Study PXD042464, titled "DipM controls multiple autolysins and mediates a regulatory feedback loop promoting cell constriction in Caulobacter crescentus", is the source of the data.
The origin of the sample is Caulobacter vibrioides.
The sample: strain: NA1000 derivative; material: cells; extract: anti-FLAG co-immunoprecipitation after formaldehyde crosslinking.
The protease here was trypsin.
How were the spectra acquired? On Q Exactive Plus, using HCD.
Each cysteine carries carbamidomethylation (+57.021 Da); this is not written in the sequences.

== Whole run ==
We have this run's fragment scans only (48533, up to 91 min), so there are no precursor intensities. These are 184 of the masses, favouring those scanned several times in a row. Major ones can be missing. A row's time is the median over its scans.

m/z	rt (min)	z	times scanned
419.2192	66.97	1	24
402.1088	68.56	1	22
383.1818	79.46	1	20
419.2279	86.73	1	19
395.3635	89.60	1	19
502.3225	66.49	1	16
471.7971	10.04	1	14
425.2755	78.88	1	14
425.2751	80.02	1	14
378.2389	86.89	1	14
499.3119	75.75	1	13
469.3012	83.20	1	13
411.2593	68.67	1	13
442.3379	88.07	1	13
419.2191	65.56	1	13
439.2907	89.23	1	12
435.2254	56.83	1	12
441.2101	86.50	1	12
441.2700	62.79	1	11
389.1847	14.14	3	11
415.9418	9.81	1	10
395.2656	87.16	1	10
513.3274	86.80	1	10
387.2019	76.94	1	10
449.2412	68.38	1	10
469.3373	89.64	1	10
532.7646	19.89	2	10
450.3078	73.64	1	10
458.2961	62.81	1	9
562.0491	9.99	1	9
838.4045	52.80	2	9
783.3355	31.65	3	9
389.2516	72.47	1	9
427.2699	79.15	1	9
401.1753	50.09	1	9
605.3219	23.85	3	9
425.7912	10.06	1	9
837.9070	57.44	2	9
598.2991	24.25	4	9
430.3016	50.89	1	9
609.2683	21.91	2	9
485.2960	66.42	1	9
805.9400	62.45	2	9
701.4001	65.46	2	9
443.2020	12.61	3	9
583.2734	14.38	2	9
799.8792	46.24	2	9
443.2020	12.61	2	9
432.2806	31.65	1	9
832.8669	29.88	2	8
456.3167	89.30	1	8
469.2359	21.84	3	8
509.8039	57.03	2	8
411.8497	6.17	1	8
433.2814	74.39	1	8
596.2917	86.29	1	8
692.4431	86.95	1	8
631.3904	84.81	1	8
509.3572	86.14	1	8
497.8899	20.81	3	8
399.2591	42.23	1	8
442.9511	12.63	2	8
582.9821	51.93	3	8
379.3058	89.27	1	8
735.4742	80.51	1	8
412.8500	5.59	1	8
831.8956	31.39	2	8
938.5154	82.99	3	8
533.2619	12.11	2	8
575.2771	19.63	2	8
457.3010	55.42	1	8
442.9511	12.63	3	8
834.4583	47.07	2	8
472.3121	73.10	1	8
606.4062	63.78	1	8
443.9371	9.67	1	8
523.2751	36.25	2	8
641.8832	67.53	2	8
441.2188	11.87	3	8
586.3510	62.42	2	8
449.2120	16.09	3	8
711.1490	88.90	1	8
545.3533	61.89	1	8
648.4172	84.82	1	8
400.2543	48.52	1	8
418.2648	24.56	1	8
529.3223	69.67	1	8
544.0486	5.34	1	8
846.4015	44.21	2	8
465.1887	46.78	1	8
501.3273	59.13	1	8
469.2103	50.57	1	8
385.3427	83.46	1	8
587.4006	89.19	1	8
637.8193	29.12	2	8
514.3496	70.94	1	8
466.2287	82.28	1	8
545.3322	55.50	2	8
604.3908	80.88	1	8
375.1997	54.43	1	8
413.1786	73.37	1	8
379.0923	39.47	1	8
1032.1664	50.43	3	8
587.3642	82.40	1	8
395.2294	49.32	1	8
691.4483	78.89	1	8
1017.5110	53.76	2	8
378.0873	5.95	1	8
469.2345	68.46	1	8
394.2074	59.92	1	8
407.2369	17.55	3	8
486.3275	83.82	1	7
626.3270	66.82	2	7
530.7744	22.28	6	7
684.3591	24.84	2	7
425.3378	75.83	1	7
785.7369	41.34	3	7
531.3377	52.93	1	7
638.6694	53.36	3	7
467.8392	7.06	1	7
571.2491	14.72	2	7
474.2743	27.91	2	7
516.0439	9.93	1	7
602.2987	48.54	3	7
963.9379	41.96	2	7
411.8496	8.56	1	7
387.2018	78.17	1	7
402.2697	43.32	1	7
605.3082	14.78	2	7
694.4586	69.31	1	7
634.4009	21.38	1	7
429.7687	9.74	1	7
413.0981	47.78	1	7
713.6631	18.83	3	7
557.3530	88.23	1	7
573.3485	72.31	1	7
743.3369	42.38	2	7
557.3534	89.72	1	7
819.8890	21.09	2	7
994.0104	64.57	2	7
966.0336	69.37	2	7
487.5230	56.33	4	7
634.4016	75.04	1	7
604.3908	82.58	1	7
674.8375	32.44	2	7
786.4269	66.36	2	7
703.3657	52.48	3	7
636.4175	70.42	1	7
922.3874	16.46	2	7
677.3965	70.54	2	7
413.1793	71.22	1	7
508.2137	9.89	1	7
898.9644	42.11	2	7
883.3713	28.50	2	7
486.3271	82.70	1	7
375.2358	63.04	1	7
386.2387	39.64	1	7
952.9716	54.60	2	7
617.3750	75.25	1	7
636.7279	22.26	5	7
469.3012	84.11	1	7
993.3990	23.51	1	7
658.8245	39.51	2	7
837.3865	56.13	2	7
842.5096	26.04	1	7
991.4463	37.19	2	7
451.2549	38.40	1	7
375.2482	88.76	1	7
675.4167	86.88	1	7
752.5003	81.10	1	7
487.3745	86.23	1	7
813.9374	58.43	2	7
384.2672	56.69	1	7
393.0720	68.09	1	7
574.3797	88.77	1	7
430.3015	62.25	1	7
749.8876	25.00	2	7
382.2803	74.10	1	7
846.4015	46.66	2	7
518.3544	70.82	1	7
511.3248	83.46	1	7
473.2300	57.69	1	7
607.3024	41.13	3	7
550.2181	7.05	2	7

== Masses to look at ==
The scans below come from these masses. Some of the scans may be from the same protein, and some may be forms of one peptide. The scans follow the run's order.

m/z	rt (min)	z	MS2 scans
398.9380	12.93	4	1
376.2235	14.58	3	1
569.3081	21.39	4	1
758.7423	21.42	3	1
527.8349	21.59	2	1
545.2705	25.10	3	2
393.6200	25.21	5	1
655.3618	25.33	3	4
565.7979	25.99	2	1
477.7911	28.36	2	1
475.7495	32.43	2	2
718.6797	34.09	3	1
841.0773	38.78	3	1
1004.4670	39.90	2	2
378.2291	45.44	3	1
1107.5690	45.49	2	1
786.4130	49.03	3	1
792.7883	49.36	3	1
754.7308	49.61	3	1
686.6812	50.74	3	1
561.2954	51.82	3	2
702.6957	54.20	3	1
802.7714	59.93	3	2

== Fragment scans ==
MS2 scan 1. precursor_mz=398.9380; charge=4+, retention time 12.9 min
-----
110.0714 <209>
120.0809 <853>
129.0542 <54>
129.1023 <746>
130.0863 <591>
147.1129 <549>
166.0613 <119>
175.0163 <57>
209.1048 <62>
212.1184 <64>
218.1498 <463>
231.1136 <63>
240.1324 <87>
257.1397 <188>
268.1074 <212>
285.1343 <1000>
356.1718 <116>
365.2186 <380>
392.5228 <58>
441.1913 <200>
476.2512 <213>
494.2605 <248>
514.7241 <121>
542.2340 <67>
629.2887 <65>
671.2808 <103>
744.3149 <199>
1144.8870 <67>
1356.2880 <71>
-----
What each peak is: 147.11 (y1 +K) | 218.15 (y2 +A) | 365.22 (y3 +F) | 494.26 (y4 +E) | 285.13 (b2 +FH) | 356.17 (b3 +A) | 542.23 (b5 +GE) | 671.28 (b6 +E) | 514.72 (b9++ +KND) | 129.10 (y1-H2O) | 130.09 (y1-NH3) | 476.25 (y4-H2O) | 257.14 (a2) | 209.10 (internal-HA) | 110.07 (Imm-H) | 120.08 (Imm-F)
Peptide call: FHAGEEKNDAEFAK (99%)
Source protein: Phosphoglycerate kinase (pgk, B8H4J9)

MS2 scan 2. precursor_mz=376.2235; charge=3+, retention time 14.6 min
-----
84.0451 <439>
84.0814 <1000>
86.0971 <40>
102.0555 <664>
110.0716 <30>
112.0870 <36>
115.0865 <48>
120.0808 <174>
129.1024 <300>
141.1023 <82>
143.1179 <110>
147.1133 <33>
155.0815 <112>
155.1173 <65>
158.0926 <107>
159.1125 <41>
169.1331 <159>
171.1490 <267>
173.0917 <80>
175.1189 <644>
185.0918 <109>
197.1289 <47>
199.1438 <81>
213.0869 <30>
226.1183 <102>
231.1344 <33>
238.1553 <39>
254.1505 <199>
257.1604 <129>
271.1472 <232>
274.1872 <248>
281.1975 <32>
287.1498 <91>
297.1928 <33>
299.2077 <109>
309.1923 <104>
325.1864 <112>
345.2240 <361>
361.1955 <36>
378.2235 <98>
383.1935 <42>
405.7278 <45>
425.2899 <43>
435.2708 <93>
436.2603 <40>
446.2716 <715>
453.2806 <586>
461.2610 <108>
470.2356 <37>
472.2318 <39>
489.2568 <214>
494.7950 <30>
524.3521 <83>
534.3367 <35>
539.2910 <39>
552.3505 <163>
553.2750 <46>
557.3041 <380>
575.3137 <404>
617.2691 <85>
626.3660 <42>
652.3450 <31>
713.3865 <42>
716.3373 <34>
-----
What each peak is: 175.12 (y1 +R) | 274.19 (y2 +V) | 345.22 (y3 +A) | 446.27 (y4 +T) | 575.31 (y5 +E) | 299.21 (b3 +KVA) | 453.28 (b5 +PG) | 552.35 (b6 +V) | 158.09 (y1-NH3) | 257.16 (y2-NH3) | 557.30 (y5-H2O) | 713.39 (y7-H2O) | 405.73 (y8-H2O++) | 281.20 (b3-H2O) | 141.10 (b3-H2O++) | 435.27 (b5-H2O) | 534.34 (b6-H2O) | 425.29 (a5) | 524.35 (a6) | 155.08 (internal-PG) | 173.09 (internal-TA) | 226.12 (internal-APG) | 254.15 (internal-PGV) | 325.19 (internal-VAPG) | 383.19 (internal-PGVE) | 84.05 (Imm-E-H2O) | 84.08 (Imm-K-NH3) | 102.06 (Imm-E) | 112.09 (Imm-R-NH3)
Peptide call: KVAPGVETAVR (99%)
Source protein: Phosphoglycerate kinase (pgk, B8H4J9)
Likely also present: FRGQPVVVM(ox)GHEK, 4+, precursor 375.70. Ions: 147.11 (y1) | 361.20 (b3) | 470.24 (y4) | 489.26 (b4) | 617.27 (y5) | 716.34 (y6)

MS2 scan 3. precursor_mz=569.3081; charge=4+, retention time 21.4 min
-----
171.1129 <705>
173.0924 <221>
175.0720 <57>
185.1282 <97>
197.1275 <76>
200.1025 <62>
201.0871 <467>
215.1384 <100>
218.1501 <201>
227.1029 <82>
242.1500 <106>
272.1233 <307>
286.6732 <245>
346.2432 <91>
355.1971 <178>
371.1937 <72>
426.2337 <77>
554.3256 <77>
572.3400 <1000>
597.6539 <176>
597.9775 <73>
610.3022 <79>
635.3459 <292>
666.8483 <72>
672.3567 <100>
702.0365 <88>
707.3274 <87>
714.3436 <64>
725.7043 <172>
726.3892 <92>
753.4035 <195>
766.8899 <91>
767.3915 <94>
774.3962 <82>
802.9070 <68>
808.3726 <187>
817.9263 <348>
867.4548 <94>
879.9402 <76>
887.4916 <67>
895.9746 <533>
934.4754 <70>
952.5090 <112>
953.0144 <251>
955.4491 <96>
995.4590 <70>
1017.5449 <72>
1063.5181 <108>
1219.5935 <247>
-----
What each peak is: 218.15 (y2 +AK) | 346.24 (y3 +K) | 572.34 (y5 +PE) | 286.67 (y5++) | 774.40 (y7 +SD) | 753.40 (y13++) | 817.93 (y14++ +E) | 867.45 (y15++ +V) | 895.97 (y16++ +G) | 597.65 (y16+++) | 952.51 (y17++ +L) | 635.35 (y17+++) | 702.04 (y19+++ +AE) | 725.70 (y20+++ +A) | 171.11 (b2 +VA) | 242.15 (b3 +A) | 371.19 (b4 +E) | 554.33 (y5-H2O) | 173.09 (internal-AE-CO) | 197.13 (internal-PV) | 201.09 (internal-AE) | 227.10 (internal-PE) | 272.12 (internal-AAE) | 355.20 (internal-PEK) | 426.23 (internal-PEKA) | 953.01 (y17++ isotope)
Peptide call: VAAELGVEHRPVIESDPEKAK (99%)
Source protein: Response regulator PleD (pleD, B8GZM2)

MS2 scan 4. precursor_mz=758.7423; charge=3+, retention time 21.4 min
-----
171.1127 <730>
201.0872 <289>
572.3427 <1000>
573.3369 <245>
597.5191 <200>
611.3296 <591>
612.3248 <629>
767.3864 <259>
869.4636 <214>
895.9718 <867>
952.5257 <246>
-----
The same neutral mass as scan 3, in a different charge state and at about the same time. Shared peaks include that scan's b2, y5, y16++ and y17++.
What each peak is: 572.34 (y5) | 895.97 (y16++) | 952.53 (y17++ +L) | 171.11 (b2 +VA) | 201.09 (internal-AE)
Peptide call: VAAELGVEHRPVIESDPEKAK (60%) or another sequence or form (40%)
Source protein: Response regulator PleD (pleD, B8GZM2), if the peptide is right

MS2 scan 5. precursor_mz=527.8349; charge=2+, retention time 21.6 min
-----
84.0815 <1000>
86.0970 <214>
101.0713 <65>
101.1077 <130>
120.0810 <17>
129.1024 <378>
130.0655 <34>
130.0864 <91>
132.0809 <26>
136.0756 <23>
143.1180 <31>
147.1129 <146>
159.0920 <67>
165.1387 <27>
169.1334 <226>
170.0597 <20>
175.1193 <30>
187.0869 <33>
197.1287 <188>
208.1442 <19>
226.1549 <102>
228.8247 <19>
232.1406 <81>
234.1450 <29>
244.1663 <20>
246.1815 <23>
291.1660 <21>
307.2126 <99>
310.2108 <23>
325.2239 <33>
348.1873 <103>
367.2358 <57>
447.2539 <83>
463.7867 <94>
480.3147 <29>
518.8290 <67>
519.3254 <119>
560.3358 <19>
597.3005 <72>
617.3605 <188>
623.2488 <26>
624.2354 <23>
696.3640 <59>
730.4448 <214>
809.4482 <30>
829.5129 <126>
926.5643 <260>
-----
What each peak is: 147.11 (y1 +K) | 234.15 (y2 +S) | 291.17 (y3 +G) | 348.19 (y4 +G) | 447.25 (y5 +V) | 560.34 (y6 +I) | 617.36 (y7 +G) | 730.44 (y8 +I) | 829.51 (y9 +V) | 926.56 (y10 +P) | 463.79 (y10++) | 226.15 (b2 +KP) | 325.22 (b3 +V) | 129.10 (y1-H2O) | 130.09 (y1-NH3) | 208.14 (b2-H2O) | 307.21 (b3-H2O) | 101.11 (a1) | 518.83 (prec-H2O++) | 519.33 (prec-NH3++) | 169.13 (internal-PV-CO) | 197.13 (internal-PV) | 310.21 (internal-PVI) | 367.24 (internal-PVIG) | 480.31 (internal-PVIGI) | 84.08 (Imm-K-NH3) | 86.10 (Imm-L/I)
Peptide call: KPVIGIVGGSK (99%)
Source protein: Phosphoglycerate kinase (pgk, B8H4J9)

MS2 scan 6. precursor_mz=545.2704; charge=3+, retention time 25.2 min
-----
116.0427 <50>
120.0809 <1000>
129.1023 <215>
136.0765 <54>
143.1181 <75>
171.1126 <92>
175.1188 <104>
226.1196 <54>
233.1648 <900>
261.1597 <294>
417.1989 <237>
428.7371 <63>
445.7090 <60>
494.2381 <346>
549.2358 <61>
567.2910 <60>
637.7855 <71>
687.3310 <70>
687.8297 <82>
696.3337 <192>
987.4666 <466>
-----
What each peak is: 175.12 (y1 +R) | 567.29 (y4 +QYT) | 696.33 (y5 +E) | 417.20 (y6++ +H) | 445.71 (y7++ +G) | 987.47 (y8 +P) | 494.24 (y8++) | 637.79 (y11++ +ADT) | 687.33 (y12++ +V) | 261.16 (b2 +FI) | 233.16 (a2) | 143.12 (internal-VA-CO) | 171.11 (internal-VA) | 120.08 (Imm-F) | 136.08 (Imm-Y) | 687.83 (y12++ isotope)
Peptide call: FIVADTPGHEQYTR (99%)
Source protein: Multifunctional fusion protein (cysC, A0A0H3C9Q7)

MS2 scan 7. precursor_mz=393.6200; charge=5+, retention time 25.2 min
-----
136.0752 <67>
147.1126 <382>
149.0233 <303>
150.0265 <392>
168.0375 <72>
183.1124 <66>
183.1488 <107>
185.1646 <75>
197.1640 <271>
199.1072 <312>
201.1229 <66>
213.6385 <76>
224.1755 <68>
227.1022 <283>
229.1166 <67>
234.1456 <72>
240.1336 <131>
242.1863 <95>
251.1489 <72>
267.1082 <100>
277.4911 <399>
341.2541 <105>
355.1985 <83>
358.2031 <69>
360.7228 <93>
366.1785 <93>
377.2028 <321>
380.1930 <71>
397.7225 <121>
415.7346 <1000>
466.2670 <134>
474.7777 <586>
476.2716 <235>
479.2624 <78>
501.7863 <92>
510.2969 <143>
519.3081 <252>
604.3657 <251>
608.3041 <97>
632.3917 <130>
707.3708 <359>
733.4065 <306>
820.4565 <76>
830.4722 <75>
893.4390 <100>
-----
What each peak is: 147.11 (y1 +K) | 377.20 (y3 +TE) | 476.27 (y4 +V) | 604.37 (y5 +K) | 733.41 (y6 +E) | 415.73 (y7++ +P) | 277.49 (y7+++) | 242.19 (b2 +KI) | 341.25 (b3 +V) | 360.72 (b6++ +IEH) | 474.78 (b8++ +LD) | 510.30 (b9++ +A) | 358.20 (y6-H2O++) | 224.18 (b2-H2O) | 466.27 (b8-NH3++) | 501.79 (b9-NH3++) | 183.11 (internal-VT-H2O) | 199.11 (internal-PE-CO) | 201.12 (internal-VT) | 227.10 (internal-PE) | 229.12 (internal-LD) | 251.15 (internal-HL) | 267.11 (internal-EH) | 355.20 (internal-PEK) | 366.18 (internal-HLD) | 380.19 (internal-IEH) | 479.26 (internal-VIEH)
Peptide call: KIVIEHLDADPEKVTEK (99%)
Source protein: Acyl carrier protein (acpP, B8GVP4)

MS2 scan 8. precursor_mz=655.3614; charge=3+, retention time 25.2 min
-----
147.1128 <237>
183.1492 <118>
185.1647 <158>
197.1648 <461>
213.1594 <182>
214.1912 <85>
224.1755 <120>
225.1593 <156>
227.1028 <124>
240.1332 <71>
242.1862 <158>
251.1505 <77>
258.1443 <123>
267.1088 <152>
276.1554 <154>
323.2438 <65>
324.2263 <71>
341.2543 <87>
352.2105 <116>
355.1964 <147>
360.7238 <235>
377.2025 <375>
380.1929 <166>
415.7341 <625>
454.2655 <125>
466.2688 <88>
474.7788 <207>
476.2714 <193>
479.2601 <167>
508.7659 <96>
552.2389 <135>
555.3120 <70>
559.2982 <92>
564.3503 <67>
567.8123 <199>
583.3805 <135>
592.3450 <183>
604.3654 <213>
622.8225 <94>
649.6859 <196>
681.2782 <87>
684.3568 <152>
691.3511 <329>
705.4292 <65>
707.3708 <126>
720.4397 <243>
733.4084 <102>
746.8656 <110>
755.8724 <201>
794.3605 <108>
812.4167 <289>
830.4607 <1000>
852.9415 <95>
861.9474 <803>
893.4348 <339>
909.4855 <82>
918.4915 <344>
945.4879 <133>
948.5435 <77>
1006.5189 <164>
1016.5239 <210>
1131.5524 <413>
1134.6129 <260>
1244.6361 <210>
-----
Same neutral mass as scan 7, in a different charge state and at about the same time. Recurring here: that scan's b6++, b8++, y1, y3, y4, y5, y6 and y7++.
What each peak is: 147.11 (y1 +K) | 276.16 (y2 +E) | 377.20 (y3 +T) | 476.27 (y4 +V) | 604.37 (y5 +K) | 733.41 (y6 +E) | 830.46 (y7 +P) | 415.73 (y7++) | 945.49 (y8 +D) | 1016.52 (y9 +A) | 508.77 (y9++) | 1131.55 (y10 +D) | 1244.64 (y11 +L) | 622.82 (y11++) | 691.35 (y12++ +H) | 755.87 (y13++ +E) | 812.42 (y14++ +I) | 861.95 (y15++ +V) | 918.49 (y16++ +I) | 242.19 (b2 +KI) | 341.25 (b3 +V) | 583.38 (b5 +IE) | 720.44 (b6 +H) | 360.72 (b6++) | 948.54 (b8 +LD) | 474.78 (b8++) | 1134.61 (b10 +AD) | 567.81 (b10++) | 909.49 (b16++) | 258.14 (y2-H2O) | 746.87 (y13-H2O++) | 852.94 (y15-H2O++) | 224.18 (b2-H2O) | 225.16 (b2-NH3) | 323.24 (b3-H2O) | 324.23 (b3-NH3) | 352.21 (b6-NH3++) | 466.27 (b8-NH3++) | 559.30 (b10-NH3++) | 214.19 (a2) | 649.69 (prec-NH3+++) | 185.16 (internal-IV-CO) | 213.16 (internal-IV) | 227.10 (internal-PE) | 251.15 (internal-HL) | 267.11 (internal-EH) | 355.20 (internal-PEK) | 380.19 (internal-IEH) | 454.27 (internal-PEKV) | 479.26 (internal-VIEH) | 555.31 (internal-PEKVT) | 684.36 (internal-PEKVTE)
Peptide call: KIVIEHLDADPEKVTEK (99%)
Source protein: Acyl carrier protein (acpP, B8GVP4)

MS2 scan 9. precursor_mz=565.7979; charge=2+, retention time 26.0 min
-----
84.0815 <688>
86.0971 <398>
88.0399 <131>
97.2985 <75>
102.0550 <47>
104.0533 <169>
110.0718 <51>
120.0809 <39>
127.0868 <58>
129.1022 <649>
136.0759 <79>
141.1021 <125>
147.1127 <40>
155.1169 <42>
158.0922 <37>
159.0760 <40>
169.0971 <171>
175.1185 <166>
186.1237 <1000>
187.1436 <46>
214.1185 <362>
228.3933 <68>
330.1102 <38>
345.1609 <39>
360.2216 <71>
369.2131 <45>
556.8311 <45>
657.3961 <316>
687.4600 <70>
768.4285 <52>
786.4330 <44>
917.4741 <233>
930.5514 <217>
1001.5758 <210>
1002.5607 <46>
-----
What each peak is: 147.11 (y1 +K) | 360.22 (y4 +AAA) | 657.40 (y7 +PSI) | 786.43 (y8 +E) | 917.47 (y9 +M) | 214.12 (b2 +NV) | 345.16 (b3 +M) | 129.10 (y1-H2O) | 768.43 (y8-H2O) | 186.12 (a2) | 369.21 (internal-PSIA) | 84.08 (Imm-K-NH3) | 86.10 (Imm-L/I) | 102.06 (Imm-E) | 104.05 (Imm-M)
Peptide call: NVMEPSIAAAK (99%)
Source protein: Methylmalonyl-CoA mutase MeaA-like protein (CCNA_03177, A0A0H3CCK3)

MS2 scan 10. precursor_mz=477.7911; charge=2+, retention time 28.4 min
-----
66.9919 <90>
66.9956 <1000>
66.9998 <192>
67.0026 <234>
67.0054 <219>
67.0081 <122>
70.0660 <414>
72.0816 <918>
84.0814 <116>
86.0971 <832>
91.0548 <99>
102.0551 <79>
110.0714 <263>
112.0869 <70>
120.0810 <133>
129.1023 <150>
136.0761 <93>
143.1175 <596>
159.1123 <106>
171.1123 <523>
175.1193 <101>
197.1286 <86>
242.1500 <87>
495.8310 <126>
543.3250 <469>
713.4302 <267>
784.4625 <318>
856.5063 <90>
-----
What each peak is: 175.12 (y1 +R) | 543.33 (y5) | 713.43 (y7 +GL) | 784.46 (y8 +A) | 171.11 (b2 +VA) | 242.15 (b3 +A) | 143.12 (a2) | 70.07 (Imm-P) | 72.08 (Imm-V) | 86.10 (Imm-L/I) | 112.09 (Imm-R-NH3)
Peptide call: VAAGLGTIPR (90%)
Source protein: N-formylglutamate deformylase (CCNA_00780, A0A0H3C4L3)

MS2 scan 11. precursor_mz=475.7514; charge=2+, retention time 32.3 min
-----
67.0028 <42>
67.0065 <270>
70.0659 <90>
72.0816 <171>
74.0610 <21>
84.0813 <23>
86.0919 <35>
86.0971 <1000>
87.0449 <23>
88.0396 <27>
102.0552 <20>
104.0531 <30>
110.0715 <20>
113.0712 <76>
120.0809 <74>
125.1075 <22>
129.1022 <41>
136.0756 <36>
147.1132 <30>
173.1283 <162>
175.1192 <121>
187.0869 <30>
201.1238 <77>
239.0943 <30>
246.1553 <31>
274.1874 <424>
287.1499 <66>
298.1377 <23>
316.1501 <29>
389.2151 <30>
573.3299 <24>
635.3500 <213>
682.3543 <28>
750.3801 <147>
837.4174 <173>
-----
What each peak is: 175.12 (y1 +R) | 274.19 (y2 +V) | 389.22 (y3 +D) | 635.35 (y5 +FV) | 750.38 (y6 +D) | 837.42 (y7 +S) | 201.12 (b2 +LS) | 316.15 (b3 +D) | 298.14 (b3-H2O) | 173.13 (a2) | 72.08 (Imm-V) | 86.10 (Imm-L/I) | 88.04 (Imm-D) | 120.08 (Imm-F)
Peptide call: LSDFVDVR (99%)
Source protein: DNA gyrase subunit A (gyrA, A0A0H3C8L4)

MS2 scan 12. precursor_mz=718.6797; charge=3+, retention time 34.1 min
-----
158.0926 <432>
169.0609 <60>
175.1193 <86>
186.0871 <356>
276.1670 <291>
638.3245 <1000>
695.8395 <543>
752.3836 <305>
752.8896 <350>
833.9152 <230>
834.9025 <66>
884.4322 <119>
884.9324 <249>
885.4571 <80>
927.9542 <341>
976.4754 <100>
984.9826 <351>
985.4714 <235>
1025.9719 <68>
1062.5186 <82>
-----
What each peak is: 175.12 (y1 +R) | 276.17 (y2 +T) | 1062.52 (y9) | 638.32 (y11++ +GR) | 695.84 (y12++ +N(deam)) | 752.38 (y13++ +L) | 833.92 (y14++ +Y) | 884.43 (y15++ +T) | 927.95 (y16++ +S) | 984.98 (y17++ +N) | 186.09 (b2 +NA) | 169.06 (b2-NH3) | 158.09 (a2) | 752.89 (y13++ isotope) | 884.93 (y15++ isotope)
Peptide call: NANSTYLN(deam)GRPFGENLETR (99%)
Source protein: Glucokinase (CCNA_02549, A0A0H3CAT2)

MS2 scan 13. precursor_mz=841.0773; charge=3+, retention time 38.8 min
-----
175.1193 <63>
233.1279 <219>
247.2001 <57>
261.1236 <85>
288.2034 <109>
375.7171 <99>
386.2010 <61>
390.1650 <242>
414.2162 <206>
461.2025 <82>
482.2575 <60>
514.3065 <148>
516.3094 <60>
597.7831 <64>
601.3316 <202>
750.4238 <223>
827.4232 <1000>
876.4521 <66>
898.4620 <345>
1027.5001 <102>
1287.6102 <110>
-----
What each peak is: 175.12 (y1 +R) | 288.20 (y2 +L) | 601.33 (y5 +SPE) | 827.42 (y7 +PE) | 414.22 (y7++) | 898.46 (y8 +A) | 1027.50 (y9 +E) | 1287.61 (y11 +PY) | 386.20 (b4) | 514.31 (b5 +K) | 876.45 (b8 +NFT) | 233.13 (internal-PY-CO) | 261.12 (internal-PY) | 390.17 (internal-PYE) | 461.20 (internal-PYEA)
Peptide call: SGQLKNFTGVDSPYEAPESPELR (90%)
Source protein: Multifunctional fusion protein (cysC, A0A0H3C9Q7)

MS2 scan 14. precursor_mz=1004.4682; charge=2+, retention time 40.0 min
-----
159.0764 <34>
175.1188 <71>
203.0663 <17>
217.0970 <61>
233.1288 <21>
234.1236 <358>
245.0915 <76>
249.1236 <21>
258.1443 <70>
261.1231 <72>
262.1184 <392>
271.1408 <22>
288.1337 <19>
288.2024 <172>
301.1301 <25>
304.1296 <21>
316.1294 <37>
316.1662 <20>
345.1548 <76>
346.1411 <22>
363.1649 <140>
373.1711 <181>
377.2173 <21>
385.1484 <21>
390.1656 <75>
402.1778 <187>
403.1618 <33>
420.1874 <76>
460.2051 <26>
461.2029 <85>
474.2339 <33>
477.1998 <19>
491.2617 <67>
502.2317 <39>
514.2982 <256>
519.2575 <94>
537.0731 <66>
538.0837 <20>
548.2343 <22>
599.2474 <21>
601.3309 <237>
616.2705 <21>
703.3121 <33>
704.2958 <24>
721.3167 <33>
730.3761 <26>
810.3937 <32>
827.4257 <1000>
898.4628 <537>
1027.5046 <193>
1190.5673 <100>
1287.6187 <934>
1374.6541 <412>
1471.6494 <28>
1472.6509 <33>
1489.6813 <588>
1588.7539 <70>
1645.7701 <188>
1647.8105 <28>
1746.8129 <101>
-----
Compared with scan 13, the neutral mass is about 513.29 Da lighter. Shared peaks include that scan's y1, y2, y5, y7, y8, y9 and y11. Shifted by that mass: scan 13's b8 to 363.16 (b3 here).
What each peak is: 175.12 (y1 +R) | 288.20 (y2 +L) | 514.30 (y4 +PE) | 601.33 (y5 +S) | 730.38 (y6 +E) | 827.43 (y7 +P) | 898.46 (y8 +A) | 1027.50 (y9 +E) | 1190.57 (y10 +Y) | 1287.62 (y11 +P) | 1374.65 (y12 +S) | 1489.68 (y13 +D) | 1588.75 (y14 +V) | 1645.77 (y15 +G) | 1746.81 (y16 +T) | 262.12 (b2 +NF) | 363.16 (b3 +T) | 420.19 (b4 +G) | 519.26 (b5 +V) | 721.32 (b7 +DS) | 810.39 (y7-NH3) | 1472.65 (y13-NH3) | 245.09 (b2-NH3) | 345.15 (b3-H2O) | 346.14 (b3-NH3) | 402.18 (b4-H2O) | 403.16 (b4-NH3) | 502.23 (b5-NH3) | 616.27 (b6-H2O) | 234.12 (a2) | 491.26 (a5) | 159.08 (internal-TG) | 203.07 (internal-DS) | 233.13 (internal-PY-CO) | 249.12 (internal-FT) | 258.14 (internal-TGV) | 261.12 (internal-PY) | 373.17 (internal-TGVD) | 390.17 (internal-PYE) | 461.20 (internal-PYEA) | 477.20 (internal-SPYE)
Peptide call: NFTGVDSPYEAPESPELR (99%)
Source protein: Multifunctional fusion protein (cysC, A0A0H3C9Q7)

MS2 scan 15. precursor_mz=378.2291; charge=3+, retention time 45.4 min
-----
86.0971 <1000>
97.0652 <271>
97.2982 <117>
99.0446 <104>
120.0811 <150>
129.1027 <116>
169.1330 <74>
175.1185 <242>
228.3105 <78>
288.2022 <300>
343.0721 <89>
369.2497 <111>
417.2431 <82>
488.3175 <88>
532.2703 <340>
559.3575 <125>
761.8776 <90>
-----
What each peak is: 175.12 (y1 +R) | 288.20 (y2 +L) | 417.24 (y3 +E) | 532.27 (y4 +D) | 488.32 (b4) | 86.10 (Imm-L/I) | 120.08 (Imm-F)
Peptide call: FKLVIDELR (99%)
Source protein: Response regulator PleD (pleD, B8GZM2)

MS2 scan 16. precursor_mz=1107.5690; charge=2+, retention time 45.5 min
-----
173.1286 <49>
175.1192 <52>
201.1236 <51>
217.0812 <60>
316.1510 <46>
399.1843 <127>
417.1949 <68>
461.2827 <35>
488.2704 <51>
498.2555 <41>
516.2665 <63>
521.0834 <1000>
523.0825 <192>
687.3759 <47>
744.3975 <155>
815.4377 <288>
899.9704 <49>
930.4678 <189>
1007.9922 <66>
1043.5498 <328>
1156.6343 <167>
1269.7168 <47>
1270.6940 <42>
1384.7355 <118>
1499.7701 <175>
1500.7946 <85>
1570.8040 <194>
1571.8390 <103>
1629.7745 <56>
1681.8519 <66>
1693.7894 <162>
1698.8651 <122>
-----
What each peak is: 175.12 (y1 +R) | 461.28 (y4 +SAK) | 687.38 (y6 +PE) | 744.40 (y7 +G) | 815.44 (y8 +A) | 930.47 (y9 +D) | 1043.55 (y10 +L) | 1156.63 (y11 +I) | 1269.72 (y12 +L) | 1384.74 (y13 +D) | 1499.77 (y14 +D) | 1570.80 (y15 +A) | 1698.87 (y16 +Q) | 201.12 (b2 +SL) | 417.19 (b4 +SE) | 516.27 (b5 +V) | 1681.85 (y16-NH3) | 399.18 (b4-H2O) | 498.26 (b5-H2O) | 173.13 (a2) | 488.27 (a5) | 217.08 (internal-SE) | 316.15 (internal-SEV)
Peptide call: SLSEVQADDLILDAGPESAKR (99%)
Source protein: Phosphoglycerate kinase (pgk, B8H4J9)

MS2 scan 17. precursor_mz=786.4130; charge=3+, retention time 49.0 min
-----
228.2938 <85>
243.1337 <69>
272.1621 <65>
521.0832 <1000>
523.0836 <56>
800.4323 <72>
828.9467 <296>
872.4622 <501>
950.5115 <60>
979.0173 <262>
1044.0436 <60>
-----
What each peak is: 950.51 (y8) | 800.43 (y14++) | 828.95 (y15++ +G) | 872.46 (y16++ +S) | 979.02 (y19++ +GGV) | 272.16 (b3 +SAL) | 243.13 (internal-LE)
Peptide call: SALEGGVSGPPENVLFVATSNRR (90%)
Source protein: ATP-dependent protease subunit (CCNA_02072, A0A0H3C846)

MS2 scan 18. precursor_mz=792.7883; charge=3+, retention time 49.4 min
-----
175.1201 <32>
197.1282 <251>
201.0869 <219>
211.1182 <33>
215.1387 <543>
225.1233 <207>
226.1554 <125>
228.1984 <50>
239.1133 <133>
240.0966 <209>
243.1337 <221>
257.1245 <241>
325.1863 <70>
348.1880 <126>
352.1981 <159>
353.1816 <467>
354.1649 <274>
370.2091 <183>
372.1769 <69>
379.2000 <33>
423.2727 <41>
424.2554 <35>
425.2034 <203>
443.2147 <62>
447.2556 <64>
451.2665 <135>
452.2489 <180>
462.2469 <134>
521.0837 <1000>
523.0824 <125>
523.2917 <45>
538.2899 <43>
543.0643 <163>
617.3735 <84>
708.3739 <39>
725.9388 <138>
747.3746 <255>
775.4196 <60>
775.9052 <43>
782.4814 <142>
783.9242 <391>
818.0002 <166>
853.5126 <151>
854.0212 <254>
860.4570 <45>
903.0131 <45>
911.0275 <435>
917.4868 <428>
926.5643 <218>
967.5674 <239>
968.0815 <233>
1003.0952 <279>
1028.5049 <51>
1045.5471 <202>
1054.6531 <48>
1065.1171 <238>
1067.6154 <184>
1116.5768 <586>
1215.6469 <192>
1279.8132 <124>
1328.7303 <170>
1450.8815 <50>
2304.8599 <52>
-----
Against scan 5, the neutral mass is about 1321.69 Da heavier. The peaks in common include that scan's y4, y5 and y10.
What each peak is: 348.19 (y4) | 447.26 (y5 +V) | 926.56 (y10) | 1054.65 (y11 +K) | 1279.81 (y13 +PK) | 1450.88 (y15 +GN) | 725.94 (y15++) | 782.48 (y16++ +L) | 818.00 (y17++ +A) | 853.51 (y18++ +A) | 911.03 (y19++ +D) | 967.57 (y20++ +L) | 1003.10 (y21++ +A) | 1067.62 (y22++ +E) | 243.13 (b2 +EL) | 372.18 (b3 +E) | 443.21 (b4 +A) | 225.12 (b2-H2O) | 354.16 (b3-H2O) | 425.20 (b4-H2O) | 538.29 (b5-H2O) | 215.14 (a2) | 854.02 (y18++ isotope)
Peptide call: ELEALDAALGNPKKPVIGIVGGSK (99%)
Source protein: Phosphoglycerate kinase (pgk, B8H4J9)

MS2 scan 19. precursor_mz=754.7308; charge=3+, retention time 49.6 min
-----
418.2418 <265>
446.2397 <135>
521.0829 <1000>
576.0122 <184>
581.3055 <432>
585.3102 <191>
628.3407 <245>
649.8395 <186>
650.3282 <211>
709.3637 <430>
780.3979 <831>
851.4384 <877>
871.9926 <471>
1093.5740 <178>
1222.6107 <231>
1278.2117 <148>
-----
What each peak is: 418.24 (y4) | 581.31 (y5 +Y) | 709.36 (y6 +Q) | 780.40 (y7 +A) | 851.44 (y8 +A) | 1093.57 (y10 +EL) | 1222.61 (y11 +E) | 628.34 (b5) | 585.31 (b10++) | 649.84 (b11++ +E)
Peptide call: RLKDDPTTLEELAAQYGVSR (90%)
Source protein: RNA polymerase sigma factor RpoH (rpoH, B8H3C3)

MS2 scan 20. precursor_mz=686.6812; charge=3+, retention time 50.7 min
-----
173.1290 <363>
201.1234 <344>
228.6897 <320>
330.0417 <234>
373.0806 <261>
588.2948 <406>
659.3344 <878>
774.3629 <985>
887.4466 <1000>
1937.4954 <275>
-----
Relative to scan 16, the neutral mass is about 156.10 Da lighter. Recurring here: that scan's b2. Moved by the same mass: scan 16's y7 to 588.29 (y6 here), y8 to 659.33 (y7 here), y9 to 774.36 (y8 here), y10 to 887.45 (y9 here).
What each peak is: 588.29 (y6) | 659.33 (y7 +A) | 774.36 (y8 +D) | 887.45 (y9 +L) | 201.12 (b2 +SL) | 173.13 (a2)
Peptide call: SLSEVQADDLILDAGPESAK (90%)
Source protein: Phosphoglycerate kinase (pgk, B8H4J9)

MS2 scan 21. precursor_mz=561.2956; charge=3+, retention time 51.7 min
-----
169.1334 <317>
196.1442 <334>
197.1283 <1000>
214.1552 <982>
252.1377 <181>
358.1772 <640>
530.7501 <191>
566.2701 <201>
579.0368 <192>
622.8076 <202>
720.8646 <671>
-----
What each peak is: 252.14 (y4++) | 358.18 (y6++ +PD) | 530.75 (y9++ +MVD) | 566.27 (y10++ +A) | 622.81 (y11++ +L) | 720.86 (y13++ +PV) | 214.16 (a2) | 169.13 (internal-PV-CO) | 197.13 (internal-PV)
Peptide call: QLPVLAMVDPDDRGR (90%)
Source protein: Response regulator PleD (pleD, B8GZM2)

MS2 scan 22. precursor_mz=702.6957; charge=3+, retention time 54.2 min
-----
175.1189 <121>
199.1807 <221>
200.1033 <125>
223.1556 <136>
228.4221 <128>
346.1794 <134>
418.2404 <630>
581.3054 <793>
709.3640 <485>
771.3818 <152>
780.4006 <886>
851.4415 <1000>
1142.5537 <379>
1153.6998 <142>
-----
Compared with scan 19, this peptide measures about 156.11 Da lighter. The peaks in common include that scan's y4, y5, y6, y7 and y8.
What each peak is: 175.12 (y1 +R) | 418.24 (y4 +GVS) | 581.31 (y5 +Y) | 709.36 (y6 +Q) | 780.40 (y7 +A) | 851.44 (y8 +A) | 771.38 (b7) | 1142.55 (b10 +LEE) | 346.18 (y6-H2O++) | 200.10 (internal-AQ)
Peptide call: LKDDPTTLEELAAQYGVSR (90%)
Source protein: RNA polymerase sigma factor RpoH (rpoH, B8H3C3)

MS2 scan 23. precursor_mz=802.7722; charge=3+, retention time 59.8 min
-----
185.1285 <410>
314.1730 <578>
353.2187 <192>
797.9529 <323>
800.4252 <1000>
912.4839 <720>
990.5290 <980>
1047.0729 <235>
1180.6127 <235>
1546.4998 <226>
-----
What each peak is: 800.43 (y7) | 797.95 (y14++) | 912.48 (y16++ +ND) | 990.53 (y18++ +GV) | 1047.07 (y19++ +I) | 185.13 (b2 +AL) | 314.17 (b3 +E)
Peptide call: ALEIGVNDILSRPIDPQELSAR (90%)
Source protein: Response regulator PleD (pleD, B8GZM2)

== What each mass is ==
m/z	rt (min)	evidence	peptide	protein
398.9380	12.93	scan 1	FHAGEEKNDAEFAK	pgk
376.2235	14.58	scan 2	KVAPGVETAVR	pgk
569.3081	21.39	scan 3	VAAELGVEHRPVIESDPEKAK	pleD
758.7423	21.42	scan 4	VAAELGVEHRPVIESDPEKAK (uncertain)	pleD, if the peptide is right
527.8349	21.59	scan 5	KPVIGIVGGSK	pgk
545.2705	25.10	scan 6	FIVADTPGHEQYTR	cysC
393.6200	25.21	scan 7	KIVIEHLDADPEKVTEK	acpP
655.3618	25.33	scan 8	KIVIEHLDADPEKVTEK	acpP
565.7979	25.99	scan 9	NVMEPSIAAAK	Methylmalonyl-CoA mutase MeaA-like protein (A0A0H3CCK3)
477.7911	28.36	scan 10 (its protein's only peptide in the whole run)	VAAGLGTIPR	N-formylglutamate deformylase (A0A0H3C4L3) (rests on one peptide)
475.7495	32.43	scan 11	LSDFVDVR	gyrA
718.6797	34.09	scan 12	NANSTYLN(deam)GRPFGENLETR	Glucokinase (A0A0H3CAT2)
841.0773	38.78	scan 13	SGQLKNFTGVDSPYEAPESPELR	cysC
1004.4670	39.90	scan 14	NFTGVDSPYEAPESPELR	cysC
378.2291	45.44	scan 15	FKLVIDELR	pleD
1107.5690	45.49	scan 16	SLSEVQADDLILDAGPESAKR	pgk
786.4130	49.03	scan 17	SALEGGVSGPPENVLFVATSNRR	ATP-dependent protease subunit (A0A0H3C846)
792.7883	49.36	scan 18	ELEALDAALGNPKKPVIGIVGGSK	pgk
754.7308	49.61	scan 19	RLKDDPTTLEELAAQYGVSR	rpoH
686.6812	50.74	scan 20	SLSEVQADDLILDAGPESAK	pgk
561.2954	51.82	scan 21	QLPVLAMVDPDDRGR	pleD
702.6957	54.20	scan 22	LKDDPTTLEELAAQYGVSR	rpoH
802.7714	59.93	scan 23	ALEIGVNDILSRPIDPQELSAR	pleD

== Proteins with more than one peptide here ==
- Scans 1, 2, 5, 16, 18 and 20: 6 peptides of Phosphoglycerate kinase (pgk, B8H4J9). These scans cover residues 119-132, 174-197 and 271-302 of its 396 residues.
- Scans 3, 15, 21 and 23: 4 peptides of Response regulator PleD (pleD, B8GZM2). These scans cover residues 122-130, 169-189, 225-239 and 243-264 of its 454 residues. Scan 4 may belong here too.
- Scans 6, 13 and 14: 3 peptides of Multifunctional fusion protein (cysC, A0A0H3C9Q7). These scans cover residues 106-119 and 585-607 of its 635 residues.
- Scans 19 and 22: 2 peptides of RNA polymerase sigma factor RpoH (rpoH, B8H3C3). These scans cover residues 246-265 of its 295 residues.